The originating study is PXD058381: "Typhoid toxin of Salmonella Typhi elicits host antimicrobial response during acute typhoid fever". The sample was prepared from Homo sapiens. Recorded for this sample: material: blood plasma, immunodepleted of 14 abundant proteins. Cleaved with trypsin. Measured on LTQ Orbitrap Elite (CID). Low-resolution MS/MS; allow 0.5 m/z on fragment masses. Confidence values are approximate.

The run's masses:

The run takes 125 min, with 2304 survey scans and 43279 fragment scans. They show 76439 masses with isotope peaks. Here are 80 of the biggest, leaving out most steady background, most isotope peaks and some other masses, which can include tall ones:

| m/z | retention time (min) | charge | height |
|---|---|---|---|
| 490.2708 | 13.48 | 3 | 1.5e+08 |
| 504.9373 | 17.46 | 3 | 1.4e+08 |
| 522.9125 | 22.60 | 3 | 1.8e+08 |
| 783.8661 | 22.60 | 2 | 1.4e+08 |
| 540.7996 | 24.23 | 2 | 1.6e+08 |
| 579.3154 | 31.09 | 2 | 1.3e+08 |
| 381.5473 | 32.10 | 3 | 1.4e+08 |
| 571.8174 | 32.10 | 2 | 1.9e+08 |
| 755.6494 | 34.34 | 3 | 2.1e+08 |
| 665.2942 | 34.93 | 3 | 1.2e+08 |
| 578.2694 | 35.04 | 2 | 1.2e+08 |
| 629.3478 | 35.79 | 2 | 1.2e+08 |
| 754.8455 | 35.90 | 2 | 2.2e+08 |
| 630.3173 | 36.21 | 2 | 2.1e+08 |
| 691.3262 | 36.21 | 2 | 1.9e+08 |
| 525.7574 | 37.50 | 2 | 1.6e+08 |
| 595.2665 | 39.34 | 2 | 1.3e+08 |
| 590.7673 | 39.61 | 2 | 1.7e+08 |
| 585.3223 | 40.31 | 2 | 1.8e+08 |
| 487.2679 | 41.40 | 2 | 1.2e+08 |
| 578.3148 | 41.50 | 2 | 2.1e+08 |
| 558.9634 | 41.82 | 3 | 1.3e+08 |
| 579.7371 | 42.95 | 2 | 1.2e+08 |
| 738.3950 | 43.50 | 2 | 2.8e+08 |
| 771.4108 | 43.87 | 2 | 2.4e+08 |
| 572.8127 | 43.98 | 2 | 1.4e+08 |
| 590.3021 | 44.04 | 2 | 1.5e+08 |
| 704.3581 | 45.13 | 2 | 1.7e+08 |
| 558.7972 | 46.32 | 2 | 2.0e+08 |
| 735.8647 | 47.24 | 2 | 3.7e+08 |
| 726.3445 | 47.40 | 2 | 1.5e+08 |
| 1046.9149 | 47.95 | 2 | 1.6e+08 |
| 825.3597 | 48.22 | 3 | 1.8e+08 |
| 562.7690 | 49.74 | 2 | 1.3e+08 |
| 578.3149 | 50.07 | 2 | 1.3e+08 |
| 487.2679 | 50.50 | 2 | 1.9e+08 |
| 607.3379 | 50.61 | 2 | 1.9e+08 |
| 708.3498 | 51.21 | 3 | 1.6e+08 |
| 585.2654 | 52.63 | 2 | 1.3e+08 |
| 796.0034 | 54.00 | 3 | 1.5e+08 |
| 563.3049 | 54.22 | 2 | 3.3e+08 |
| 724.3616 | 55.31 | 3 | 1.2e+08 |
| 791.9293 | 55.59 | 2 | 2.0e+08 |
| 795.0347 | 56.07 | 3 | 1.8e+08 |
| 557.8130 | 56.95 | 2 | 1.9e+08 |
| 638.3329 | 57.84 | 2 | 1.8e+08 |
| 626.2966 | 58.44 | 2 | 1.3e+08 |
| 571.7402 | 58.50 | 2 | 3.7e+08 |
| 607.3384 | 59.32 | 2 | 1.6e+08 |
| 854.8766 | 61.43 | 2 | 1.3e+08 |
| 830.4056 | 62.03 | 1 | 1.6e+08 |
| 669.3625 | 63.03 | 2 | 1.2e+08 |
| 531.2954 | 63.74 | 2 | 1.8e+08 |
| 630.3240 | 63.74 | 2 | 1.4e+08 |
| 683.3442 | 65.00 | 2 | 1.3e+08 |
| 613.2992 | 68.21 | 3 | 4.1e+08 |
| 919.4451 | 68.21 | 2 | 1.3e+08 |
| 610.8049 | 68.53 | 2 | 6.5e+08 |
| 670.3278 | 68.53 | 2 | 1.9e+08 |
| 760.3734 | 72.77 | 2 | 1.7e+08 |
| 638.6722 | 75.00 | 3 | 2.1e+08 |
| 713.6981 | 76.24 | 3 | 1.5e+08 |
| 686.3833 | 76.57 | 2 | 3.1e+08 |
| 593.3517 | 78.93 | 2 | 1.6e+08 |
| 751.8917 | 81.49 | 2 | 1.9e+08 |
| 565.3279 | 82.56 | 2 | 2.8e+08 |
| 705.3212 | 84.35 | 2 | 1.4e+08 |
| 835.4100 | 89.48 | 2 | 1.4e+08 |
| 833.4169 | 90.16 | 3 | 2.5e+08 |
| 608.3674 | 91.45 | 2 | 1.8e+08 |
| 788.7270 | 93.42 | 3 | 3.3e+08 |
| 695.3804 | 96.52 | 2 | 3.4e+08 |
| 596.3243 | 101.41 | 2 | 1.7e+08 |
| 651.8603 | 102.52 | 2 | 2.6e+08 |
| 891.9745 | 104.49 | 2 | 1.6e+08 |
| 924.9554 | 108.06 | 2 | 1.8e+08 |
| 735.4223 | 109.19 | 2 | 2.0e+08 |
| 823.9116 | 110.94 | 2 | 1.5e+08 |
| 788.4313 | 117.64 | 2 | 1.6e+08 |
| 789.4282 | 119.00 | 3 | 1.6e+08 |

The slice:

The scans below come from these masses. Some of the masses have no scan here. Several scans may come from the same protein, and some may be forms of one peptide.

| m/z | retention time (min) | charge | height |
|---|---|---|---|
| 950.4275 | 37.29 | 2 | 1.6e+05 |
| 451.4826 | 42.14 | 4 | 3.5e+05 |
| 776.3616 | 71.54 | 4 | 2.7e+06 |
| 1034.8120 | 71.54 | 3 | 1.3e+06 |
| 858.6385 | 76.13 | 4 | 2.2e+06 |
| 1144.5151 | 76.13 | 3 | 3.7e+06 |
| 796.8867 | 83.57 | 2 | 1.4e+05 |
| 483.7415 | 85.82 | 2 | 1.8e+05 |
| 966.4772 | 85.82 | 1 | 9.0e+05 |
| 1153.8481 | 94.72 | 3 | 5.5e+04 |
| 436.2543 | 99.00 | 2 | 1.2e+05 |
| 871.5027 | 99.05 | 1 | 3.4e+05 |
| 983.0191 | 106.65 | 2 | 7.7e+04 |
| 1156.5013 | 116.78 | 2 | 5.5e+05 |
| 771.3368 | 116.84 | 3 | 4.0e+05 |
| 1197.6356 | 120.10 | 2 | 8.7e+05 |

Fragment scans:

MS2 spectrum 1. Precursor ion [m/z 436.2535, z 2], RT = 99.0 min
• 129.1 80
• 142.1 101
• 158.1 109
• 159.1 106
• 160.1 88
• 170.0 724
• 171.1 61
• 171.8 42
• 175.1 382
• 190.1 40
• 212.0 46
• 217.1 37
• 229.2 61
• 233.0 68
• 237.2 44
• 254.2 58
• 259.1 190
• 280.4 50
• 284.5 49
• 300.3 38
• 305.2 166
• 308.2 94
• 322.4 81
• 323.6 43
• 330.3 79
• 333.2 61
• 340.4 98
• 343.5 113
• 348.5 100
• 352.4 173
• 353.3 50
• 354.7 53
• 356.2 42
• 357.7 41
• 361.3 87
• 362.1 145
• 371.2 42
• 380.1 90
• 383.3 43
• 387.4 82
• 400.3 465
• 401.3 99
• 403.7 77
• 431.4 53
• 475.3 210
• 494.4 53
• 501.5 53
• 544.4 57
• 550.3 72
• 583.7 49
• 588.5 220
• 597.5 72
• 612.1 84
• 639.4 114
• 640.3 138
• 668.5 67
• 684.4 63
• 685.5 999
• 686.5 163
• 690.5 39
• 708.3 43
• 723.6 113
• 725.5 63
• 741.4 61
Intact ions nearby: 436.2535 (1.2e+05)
Proposed peptides:
  WPINTLK (99%)
Protein: Beta-2-glycoprotein 1 (APOH, P02749)
Matched peaks: 685.5 is y6 | 588.5 is y5 | 475.3 is y4 | 686.5 is y6 13C | 343.5 is y6++ | 361.3 is y3 | 129.1 is y1-H2O | 668.5 is y6-NH3 | 725.5 is b6 | 494.4 is b4-NH3

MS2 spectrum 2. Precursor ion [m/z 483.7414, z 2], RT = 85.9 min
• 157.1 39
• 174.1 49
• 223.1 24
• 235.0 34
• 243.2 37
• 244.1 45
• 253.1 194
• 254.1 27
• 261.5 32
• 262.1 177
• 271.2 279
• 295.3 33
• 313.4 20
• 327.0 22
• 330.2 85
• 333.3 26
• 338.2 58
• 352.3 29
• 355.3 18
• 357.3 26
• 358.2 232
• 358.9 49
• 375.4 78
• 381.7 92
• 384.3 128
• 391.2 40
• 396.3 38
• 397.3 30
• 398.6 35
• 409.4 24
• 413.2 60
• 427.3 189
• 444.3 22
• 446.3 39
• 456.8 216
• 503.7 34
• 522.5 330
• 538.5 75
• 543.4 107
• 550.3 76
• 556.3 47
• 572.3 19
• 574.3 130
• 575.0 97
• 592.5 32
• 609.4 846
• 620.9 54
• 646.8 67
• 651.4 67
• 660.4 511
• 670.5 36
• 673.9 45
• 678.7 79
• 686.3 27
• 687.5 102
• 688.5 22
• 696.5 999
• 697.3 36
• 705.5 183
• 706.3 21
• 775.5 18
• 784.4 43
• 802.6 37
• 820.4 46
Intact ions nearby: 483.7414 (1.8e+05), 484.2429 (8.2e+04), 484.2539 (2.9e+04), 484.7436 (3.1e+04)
Proposed peptides:
  [+27.9949]-ELSSFIDK (85%)
Protein: Vitamin D-binding protein (GC, P02774)
Matched peaks: 696.5 is y6 | 609.4 is y5 | 522.5 is y4 | 271.2 is b2 | 358.2 is b3 | 253.1 is b2-H2O | 427.3 is b4-H2O | 705.5 is b6 | 262.1 is y2 | 574.3 is b5-H2O | 687.5 is b6-H2O | 330.2 is a3 | 375.4 is y3 | 820.4 is b7 | 243.2 is a2 | 697.3 is y6 13C | 357.3 is y3-H2O | 688.5 is b6-H2O 13C

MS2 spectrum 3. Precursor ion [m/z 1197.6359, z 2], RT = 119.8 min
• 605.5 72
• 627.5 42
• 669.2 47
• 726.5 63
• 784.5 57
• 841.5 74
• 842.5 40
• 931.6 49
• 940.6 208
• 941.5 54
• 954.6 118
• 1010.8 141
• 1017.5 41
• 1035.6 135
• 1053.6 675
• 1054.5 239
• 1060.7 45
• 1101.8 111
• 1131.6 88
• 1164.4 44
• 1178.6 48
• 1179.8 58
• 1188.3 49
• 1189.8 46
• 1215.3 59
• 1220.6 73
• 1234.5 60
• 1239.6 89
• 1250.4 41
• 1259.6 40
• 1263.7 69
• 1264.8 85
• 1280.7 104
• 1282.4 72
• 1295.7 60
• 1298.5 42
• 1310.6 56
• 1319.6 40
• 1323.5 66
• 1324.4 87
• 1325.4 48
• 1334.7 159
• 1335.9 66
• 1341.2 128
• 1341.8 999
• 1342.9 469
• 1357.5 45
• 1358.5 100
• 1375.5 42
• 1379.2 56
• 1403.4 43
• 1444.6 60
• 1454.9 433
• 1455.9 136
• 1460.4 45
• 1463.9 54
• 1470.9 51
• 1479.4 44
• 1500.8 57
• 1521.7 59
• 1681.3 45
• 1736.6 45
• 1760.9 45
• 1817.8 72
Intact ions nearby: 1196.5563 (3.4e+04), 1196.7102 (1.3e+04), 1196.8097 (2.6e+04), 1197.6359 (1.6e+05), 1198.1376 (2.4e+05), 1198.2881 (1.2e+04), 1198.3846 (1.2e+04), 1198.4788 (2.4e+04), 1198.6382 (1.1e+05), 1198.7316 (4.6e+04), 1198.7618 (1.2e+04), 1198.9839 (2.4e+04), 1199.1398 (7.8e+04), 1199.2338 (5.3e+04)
Proposed peptides:
  VPTADLEDVLPLAEDITNILS[+27.9949]K (25%)
  VPTADLEDVLPLAEDITNILSK[+27.9949] (10%)
These differ only in where the modification sits.
Protein: Vitamin D-binding protein (GC, P02774), if the peptide is right
Matched peaks (first sequence): 1341.8 is y12 | 1053.6 is b10 | 1342.9 is y12 13C | 1454.9 is y13 | 1054.5 is b10 13C | 940.6 is b9 | 1334.7 is b13 | 1455.9 is y13 13C | 1035.6 is b10-H2O | 1131.6 is y10 | 841.5 is b8 | 1263.7 is b12 | 726.5 is b7 | 1463.9 is b14 | 941.5 is b9 13C | 931.6 is y8 | 1060.7 is y9 | 842.5 is b8 13C

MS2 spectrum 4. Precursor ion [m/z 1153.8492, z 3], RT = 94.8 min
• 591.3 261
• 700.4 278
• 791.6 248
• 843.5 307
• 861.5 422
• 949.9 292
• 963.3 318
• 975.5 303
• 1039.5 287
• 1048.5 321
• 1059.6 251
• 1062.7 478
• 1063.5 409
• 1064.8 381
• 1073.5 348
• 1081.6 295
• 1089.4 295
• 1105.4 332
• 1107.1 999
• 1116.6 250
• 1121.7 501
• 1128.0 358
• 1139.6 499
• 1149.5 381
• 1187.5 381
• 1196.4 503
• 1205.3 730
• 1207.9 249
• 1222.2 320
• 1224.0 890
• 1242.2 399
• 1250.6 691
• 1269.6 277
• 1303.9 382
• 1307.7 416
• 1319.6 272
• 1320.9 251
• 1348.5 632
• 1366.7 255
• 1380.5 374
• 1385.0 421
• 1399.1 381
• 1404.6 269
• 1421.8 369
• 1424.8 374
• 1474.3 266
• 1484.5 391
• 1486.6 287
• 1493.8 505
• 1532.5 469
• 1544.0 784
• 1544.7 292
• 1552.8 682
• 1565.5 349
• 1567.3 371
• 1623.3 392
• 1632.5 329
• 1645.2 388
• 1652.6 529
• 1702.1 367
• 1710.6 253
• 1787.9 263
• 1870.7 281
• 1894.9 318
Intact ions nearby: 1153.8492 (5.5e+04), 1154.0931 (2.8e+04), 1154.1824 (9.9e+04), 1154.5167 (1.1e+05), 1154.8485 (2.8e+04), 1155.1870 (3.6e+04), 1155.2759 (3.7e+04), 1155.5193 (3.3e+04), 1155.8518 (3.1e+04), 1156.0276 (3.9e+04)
Proposed peptides:
  [+27.9949]-EVVTDQFLC[+57.0215]SGTQEDESPC[+57.0215]KGESGGAVFLER (30%)
Protein: Complement C2 (C2, P06681), if the peptide is right
Matched peaks: 1250.6 is y23++ | 1552.8 is y28++ | 1493.8 is b13 | 1121.7 is y11 | 1399.1 is b26++ | 1064.8 is y10 | 1380.5 is y25++ | 1089.4 is y20-H2O++ | 1039.5 is y19-NH3++ or y19-H2O++ | 700.4 is b6 | 791.6 is y7

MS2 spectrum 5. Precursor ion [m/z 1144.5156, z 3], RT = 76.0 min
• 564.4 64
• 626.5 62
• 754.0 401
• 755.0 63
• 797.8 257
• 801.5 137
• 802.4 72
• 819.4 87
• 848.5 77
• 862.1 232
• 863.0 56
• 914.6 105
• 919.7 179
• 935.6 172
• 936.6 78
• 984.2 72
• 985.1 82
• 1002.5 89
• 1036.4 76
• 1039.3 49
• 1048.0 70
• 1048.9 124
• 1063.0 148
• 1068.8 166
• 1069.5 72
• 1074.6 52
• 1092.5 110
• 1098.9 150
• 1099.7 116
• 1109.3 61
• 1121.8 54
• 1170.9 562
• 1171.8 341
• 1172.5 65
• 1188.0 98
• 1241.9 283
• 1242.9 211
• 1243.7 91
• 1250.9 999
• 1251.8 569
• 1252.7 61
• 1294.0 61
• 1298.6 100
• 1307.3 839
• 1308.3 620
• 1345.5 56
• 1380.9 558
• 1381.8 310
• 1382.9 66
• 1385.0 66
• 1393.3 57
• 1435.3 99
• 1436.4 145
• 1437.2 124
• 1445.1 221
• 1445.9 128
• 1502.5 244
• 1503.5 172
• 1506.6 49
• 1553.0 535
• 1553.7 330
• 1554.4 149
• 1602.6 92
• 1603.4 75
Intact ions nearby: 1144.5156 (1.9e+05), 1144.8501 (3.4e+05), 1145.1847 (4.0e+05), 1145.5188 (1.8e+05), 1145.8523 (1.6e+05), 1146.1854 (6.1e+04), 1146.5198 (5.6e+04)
Proposed peptides:
  EVVTDQFLC[+57.0215]SGTQEDESPC[+57.0215]KGESGGAVFLER (99%)
Protein: Complement C2 (C2, P06681)
Matched peaks: 1250.9 is y23++ | 1307.3 is y24++ | 1170.9 is y22++ | 1380.9 is y25++ | 1553.0 is y28++ | 754.0 is y14++ | 797.8 is y15++ or b14++ | 1502.5 is y27++ | 862.1 is y16++ | 1445.1 is y26++ | 919.7 is y17++ or b16++ | 935.6 is y9 | 1068.8 is y29+++ | 1098.9 is y20++ | 801.5 is b7-H2O | 1092.5 is b9 | 914.6 is b8-H2O | 1602.6 is y29++ | 819.4 is b7 | 936.6 is y9 13C | 848.5 is y8 | 984.2 is y18++ | 1048.0 is y19++ | 1385.0 is b26++ | 564.4 is y4 | 1121.8 is y11 | 1074.6 is b9-H2O | 1506.6 is y14

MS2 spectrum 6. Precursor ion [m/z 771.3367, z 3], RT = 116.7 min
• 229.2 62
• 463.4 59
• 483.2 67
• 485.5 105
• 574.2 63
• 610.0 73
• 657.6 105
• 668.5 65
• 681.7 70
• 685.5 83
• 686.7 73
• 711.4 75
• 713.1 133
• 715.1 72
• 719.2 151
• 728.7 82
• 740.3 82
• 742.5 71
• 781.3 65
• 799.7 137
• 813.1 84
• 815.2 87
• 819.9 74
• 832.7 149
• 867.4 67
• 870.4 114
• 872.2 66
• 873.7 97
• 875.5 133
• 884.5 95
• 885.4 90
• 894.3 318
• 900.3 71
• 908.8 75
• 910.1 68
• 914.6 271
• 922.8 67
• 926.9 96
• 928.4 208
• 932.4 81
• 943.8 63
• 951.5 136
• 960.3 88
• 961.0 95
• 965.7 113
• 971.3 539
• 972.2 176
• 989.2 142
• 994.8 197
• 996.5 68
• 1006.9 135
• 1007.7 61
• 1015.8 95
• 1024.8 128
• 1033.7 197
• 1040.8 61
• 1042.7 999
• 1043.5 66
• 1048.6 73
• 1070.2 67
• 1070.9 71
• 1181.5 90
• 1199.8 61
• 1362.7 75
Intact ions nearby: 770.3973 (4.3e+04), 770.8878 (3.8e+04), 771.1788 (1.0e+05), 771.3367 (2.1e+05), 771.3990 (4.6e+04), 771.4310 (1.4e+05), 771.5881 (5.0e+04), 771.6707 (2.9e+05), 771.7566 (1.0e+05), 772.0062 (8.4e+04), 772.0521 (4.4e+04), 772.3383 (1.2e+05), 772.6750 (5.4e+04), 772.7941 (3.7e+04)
Proposed peptides:
  EYANQFMWEYSTNYGQAPL (90%)
Protein: Vitamin D-binding protein (GC, P02774)
Matched peaks: 1042.7 is b17++ | 914.6 is b14++ | 832.7 is b13++ | 1006.9 is b16++ | 485.5 is y5 | 884.5 is b7 | 1181.5 is b9-H2O | 932.4 is y9-H2O | 1362.7 is b10 | 867.4 is b7-NH3 | 229.2 is y2

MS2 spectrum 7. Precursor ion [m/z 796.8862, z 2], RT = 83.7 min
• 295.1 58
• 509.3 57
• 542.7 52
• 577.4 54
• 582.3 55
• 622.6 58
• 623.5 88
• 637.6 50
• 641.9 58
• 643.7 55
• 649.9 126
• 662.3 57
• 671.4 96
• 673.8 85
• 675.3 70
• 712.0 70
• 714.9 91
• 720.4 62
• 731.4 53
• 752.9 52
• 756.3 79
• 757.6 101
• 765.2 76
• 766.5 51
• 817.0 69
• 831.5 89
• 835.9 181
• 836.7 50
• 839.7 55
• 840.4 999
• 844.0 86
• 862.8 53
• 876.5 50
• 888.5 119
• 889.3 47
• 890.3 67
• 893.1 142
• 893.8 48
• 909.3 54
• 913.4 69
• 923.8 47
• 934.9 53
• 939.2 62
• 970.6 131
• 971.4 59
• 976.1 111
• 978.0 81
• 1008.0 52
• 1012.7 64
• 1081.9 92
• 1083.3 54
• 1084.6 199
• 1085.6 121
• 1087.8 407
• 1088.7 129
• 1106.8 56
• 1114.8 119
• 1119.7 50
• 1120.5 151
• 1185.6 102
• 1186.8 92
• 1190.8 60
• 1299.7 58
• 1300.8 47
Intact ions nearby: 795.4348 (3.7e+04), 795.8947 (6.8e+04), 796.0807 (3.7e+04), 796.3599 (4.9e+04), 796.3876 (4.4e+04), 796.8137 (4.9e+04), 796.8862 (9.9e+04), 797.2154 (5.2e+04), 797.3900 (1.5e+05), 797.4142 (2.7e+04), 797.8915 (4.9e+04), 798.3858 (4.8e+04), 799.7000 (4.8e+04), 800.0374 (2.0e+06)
Proposed peptides:
  FFLTNGEIM[+15.9949]TFEK (99%)
Protein: Mannose-binding protein C (MBL2, P11226)
Matched peaks: 1084.6 is y9 | 970.6 is y8 | 649.9 is y11++ | 1085.6 is y9 13C | 1185.6 is y10 | 671.4 is y5 | 623.5 is b5 | 971.4 is y8 13C | 295.1 is b2 | 1299.7 is b11-H2O | 509.3 is b4 | 766.5 is y6-H2O

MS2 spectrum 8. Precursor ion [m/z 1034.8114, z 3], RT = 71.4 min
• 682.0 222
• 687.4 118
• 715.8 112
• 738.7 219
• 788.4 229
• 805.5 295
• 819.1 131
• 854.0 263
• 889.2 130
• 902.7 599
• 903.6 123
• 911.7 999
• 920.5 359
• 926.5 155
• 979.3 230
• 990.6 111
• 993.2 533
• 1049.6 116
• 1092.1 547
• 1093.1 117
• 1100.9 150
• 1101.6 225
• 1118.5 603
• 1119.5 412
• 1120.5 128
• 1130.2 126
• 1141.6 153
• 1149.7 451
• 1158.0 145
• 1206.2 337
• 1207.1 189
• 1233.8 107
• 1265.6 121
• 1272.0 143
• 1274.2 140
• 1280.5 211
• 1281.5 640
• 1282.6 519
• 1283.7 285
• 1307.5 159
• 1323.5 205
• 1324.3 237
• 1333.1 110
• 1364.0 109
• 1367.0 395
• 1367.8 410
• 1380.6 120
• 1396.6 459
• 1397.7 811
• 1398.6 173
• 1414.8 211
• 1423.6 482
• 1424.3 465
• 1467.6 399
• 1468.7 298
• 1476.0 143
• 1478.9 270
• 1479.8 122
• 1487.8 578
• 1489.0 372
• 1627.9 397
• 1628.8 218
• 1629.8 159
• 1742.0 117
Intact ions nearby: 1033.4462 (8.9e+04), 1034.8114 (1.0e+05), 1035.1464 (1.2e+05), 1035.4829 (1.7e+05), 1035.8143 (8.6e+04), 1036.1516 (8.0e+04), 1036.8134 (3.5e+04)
Proposed peptides:
  KELSSFIDKGQELC[+57.0215]ADYSENTFTEYK (99%)
Protein: Vitamin D-binding protein (GC, P02774)
Matched peaks: 911.7 is b16++ or y23+++ | 1281.5 is y10 | 1118.5 is y9 | 902.7 is y7 or b16-H2O++ | 1487.8 is y25++ | 1092.1 is y18++ | 993.2 is b17++ | 1282.6 is y10 13C | 1423.6 is y24++ | 1396.6 is y11 | 1149.7 is y19++ | 1119.5 is y9 13C | 1467.6 is y12 | 1627.9 is y13 | 1367.0 is y23++ | 920.5 is b8 | 1206.2 is y20++ | 1468.7 is y12 13C | 805.5 is b7 | 1478.9 is b25++ or y25-H2O++ | 854.0 is b15++ | 788.4 is y6 | 682.0 is b12++ | 738.7 is b13++ | 1628.8 is y13 13C | 1323.5 is y22++ or b23-H2O++ | 1100.9 is b19++ | 1158.0 is b20++ | 1476.0 is b13 | 687.4 is y5 | 1333.1 is b23++ | 1233.8 is b11

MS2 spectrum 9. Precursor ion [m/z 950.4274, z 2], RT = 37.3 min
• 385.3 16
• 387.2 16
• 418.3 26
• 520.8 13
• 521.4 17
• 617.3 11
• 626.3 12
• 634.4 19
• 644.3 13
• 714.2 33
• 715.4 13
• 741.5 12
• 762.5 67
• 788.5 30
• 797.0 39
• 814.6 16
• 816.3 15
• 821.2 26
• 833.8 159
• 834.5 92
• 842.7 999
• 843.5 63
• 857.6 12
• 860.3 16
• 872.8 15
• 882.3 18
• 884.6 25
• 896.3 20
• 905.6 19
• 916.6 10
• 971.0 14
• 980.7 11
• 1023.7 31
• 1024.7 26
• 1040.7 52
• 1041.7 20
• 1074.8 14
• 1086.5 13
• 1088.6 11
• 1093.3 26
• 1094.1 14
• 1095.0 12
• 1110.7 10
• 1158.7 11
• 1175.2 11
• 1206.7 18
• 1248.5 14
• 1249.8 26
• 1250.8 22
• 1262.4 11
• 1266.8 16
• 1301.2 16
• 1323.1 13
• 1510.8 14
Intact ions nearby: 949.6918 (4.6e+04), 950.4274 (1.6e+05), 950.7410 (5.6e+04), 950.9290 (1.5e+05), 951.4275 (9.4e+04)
Proposed peptides:
  TDC[+57.0215]PC[+57.0215]PEPELC[+57.0215]RPIR (99%)
Protein: Di-N-acetylchitobiase (CTBS, Q01459)
Matched peaks: 842.7 is y13++ | 833.8 is y13-H2O++ | 762.5 is y12++ | 1040.7 is y8 | 714.2 is y11++ | 1023.7 is y8-NH3 | 1249.8 is y10-NH3 | 1250.8 is y10-NH3 13C | 1041.7 is y8 13C

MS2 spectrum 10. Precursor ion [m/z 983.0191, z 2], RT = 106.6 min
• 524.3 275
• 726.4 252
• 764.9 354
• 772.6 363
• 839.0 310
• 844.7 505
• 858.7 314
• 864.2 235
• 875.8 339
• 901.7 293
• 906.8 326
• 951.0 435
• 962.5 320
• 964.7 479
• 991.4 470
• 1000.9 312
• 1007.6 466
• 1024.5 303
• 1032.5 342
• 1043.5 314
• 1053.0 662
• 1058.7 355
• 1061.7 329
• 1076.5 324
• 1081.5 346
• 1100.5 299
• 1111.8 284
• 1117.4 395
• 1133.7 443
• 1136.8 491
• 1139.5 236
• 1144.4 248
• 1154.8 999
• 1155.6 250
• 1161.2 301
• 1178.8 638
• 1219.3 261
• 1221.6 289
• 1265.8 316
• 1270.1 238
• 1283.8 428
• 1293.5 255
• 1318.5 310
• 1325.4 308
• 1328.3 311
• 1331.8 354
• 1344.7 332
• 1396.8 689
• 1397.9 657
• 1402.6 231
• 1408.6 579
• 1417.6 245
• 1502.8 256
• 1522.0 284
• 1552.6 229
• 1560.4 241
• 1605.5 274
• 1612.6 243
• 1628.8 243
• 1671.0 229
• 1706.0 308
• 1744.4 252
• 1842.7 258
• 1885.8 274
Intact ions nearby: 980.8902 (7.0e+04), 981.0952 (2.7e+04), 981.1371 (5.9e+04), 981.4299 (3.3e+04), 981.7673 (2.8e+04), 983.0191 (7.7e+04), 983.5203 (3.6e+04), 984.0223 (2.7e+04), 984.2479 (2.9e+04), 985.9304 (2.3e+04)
Proposed peptides:
  [+27.9949]-KNQGILEFYGDDIALLK (45%)
  K[+27.9949]NQGILEFYGDDIALLK (10%)
These differ only in where the modification sits.
Protein: Complement C2 (C2, P06681), if the peptide is right
Matched peaks (first sequence): 1154.8 is y10 | 1396.8 is y12 | 1397.9 is y12 13C | 1178.8 is b10 | 1408.6 is b12 | 844.7 is y8 | 1007.6 is y9 | 1283.8 is y11 | 1706.0 is b15 | 1522.0 is b13 | 1293.5 is b11 | 1155.6 is y10 13C

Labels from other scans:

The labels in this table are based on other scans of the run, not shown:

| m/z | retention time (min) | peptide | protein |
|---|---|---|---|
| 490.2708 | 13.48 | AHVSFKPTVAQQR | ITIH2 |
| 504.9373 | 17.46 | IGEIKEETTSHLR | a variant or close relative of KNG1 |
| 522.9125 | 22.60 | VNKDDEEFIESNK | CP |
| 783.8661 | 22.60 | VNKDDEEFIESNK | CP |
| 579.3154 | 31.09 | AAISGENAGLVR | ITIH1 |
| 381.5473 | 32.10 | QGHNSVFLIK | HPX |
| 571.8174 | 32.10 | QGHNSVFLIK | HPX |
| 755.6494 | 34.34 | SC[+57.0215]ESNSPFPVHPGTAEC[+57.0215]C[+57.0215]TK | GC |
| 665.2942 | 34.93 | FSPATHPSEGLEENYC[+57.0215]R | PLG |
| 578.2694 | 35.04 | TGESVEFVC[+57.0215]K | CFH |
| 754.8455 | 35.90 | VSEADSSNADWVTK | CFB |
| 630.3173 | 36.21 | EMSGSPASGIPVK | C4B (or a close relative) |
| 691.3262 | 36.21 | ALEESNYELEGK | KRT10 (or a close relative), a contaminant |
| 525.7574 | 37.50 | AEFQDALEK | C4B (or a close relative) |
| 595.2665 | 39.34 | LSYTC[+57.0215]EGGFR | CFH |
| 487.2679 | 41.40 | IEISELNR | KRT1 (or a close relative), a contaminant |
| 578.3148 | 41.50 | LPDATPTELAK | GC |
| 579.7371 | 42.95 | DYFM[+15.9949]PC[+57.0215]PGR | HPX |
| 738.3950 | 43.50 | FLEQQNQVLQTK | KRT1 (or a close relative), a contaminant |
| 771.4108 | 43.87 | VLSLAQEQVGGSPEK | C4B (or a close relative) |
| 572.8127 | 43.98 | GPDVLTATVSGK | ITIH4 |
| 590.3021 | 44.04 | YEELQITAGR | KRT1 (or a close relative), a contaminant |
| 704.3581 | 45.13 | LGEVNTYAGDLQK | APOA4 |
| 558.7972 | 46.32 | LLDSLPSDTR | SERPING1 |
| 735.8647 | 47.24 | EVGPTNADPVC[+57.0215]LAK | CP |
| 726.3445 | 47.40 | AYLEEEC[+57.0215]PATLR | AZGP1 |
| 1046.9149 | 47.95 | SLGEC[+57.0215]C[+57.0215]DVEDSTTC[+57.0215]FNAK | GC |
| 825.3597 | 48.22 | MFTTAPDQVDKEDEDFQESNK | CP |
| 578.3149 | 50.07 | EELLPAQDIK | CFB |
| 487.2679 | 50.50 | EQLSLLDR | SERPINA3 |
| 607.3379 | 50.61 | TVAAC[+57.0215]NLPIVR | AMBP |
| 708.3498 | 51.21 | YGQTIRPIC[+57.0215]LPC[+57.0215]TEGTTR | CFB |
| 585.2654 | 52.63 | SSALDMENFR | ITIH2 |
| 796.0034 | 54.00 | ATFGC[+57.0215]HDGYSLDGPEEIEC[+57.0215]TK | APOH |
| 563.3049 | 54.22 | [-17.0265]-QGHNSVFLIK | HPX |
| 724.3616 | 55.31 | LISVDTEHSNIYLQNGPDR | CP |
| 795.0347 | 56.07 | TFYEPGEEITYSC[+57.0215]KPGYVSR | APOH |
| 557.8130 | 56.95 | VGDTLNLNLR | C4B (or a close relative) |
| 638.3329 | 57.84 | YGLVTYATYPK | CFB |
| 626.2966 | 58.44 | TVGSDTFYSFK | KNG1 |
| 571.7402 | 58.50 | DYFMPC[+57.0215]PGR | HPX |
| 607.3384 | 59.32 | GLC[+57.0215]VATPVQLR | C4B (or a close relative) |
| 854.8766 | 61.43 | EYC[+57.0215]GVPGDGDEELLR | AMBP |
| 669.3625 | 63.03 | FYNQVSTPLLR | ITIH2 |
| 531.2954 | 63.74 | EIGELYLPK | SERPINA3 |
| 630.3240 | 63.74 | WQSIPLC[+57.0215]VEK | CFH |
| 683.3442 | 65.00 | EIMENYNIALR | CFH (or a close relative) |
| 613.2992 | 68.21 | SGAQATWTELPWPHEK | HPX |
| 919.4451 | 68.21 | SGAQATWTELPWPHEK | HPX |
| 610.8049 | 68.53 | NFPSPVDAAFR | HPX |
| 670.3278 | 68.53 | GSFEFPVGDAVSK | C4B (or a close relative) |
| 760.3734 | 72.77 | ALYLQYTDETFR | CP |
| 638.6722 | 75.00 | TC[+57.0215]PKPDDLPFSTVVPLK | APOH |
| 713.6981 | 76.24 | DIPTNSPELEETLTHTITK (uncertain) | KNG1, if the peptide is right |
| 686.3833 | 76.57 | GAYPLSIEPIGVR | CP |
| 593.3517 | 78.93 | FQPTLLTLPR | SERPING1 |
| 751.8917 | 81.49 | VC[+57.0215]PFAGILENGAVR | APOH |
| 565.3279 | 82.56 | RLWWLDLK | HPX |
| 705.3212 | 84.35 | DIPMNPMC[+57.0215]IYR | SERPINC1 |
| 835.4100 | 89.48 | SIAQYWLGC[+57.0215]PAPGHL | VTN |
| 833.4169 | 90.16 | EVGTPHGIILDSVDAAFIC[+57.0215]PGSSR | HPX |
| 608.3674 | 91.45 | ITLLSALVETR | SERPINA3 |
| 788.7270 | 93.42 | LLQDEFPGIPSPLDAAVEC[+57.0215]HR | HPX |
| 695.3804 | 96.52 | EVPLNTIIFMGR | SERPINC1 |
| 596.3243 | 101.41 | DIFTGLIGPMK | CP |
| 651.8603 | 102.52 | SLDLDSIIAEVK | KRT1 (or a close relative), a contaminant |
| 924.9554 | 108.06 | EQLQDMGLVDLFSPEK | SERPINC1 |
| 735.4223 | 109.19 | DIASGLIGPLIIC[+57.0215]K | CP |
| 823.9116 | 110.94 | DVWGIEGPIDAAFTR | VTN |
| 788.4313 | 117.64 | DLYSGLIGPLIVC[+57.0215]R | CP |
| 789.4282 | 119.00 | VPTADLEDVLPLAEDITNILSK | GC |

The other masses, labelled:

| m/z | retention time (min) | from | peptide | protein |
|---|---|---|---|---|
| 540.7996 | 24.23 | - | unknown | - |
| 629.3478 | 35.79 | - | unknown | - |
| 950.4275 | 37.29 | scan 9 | TDC[+57.0215]PC[+57.0215]PEPELC[+57.0215]RPIR | CTBS |
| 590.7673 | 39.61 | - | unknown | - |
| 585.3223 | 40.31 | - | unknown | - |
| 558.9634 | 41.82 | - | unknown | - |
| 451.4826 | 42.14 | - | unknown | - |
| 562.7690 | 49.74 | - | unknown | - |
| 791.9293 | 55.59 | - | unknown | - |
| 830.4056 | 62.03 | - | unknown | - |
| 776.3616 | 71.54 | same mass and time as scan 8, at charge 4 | KELSSFIDKGQELC[+57.0215]ADYSENTFTEYK | GC |
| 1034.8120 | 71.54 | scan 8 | KELSSFIDKGQELC[+57.0215]ADYSENTFTEYK | GC |
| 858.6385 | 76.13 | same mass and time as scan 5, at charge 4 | EVVTDQFLC[+57.0215]SGTQEDESPC[+57.0215]KGESGGAVFLER | C2 |
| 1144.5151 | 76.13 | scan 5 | EVVTDQFLC[+57.0215]SGTQEDESPC[+57.0215]KGESGGAVFLER | C2 |
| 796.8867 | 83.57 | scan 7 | FFLTNGEIM[+15.9949]TFEK | MBL2 |
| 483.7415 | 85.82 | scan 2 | [+27.9949]-ELSSFIDK | GC |
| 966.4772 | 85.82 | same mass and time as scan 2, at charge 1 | [+27.9949]-ELSSFIDK | GC |
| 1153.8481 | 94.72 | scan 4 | [+27.9949]-EVVTDQFLC[+57.0215]SGTQEDESPC[+57.0215]KGESGGAVFLER (only a guess) | C2, if the peptide is right |
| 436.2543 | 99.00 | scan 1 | WPINTLK | APOH |
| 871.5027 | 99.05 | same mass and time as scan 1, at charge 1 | WPINTLK | APOH |
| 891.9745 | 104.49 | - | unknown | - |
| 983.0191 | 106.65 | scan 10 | [+27.9949]-KNQGILEFYGDDIALLK (only a guess) | C2, if the peptide is right |
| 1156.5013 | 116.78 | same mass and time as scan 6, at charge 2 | EYANQFMWEYSTNYGQAPL | GC |
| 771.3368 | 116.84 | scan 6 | EYANQFMWEYSTNYGQAPL | GC |
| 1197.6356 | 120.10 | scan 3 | VPTADLEDVLPLAEDITNILS[+27.9949]K (only a guess) | GC, if the peptide is right |

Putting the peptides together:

- Scans 2, 6 and 8: 3 peptides of Vitamin D-binding protein (GC, P02774). These scans cover residues 154-172 and 394-419 of its 474 residues. Scan 3 may belong here too.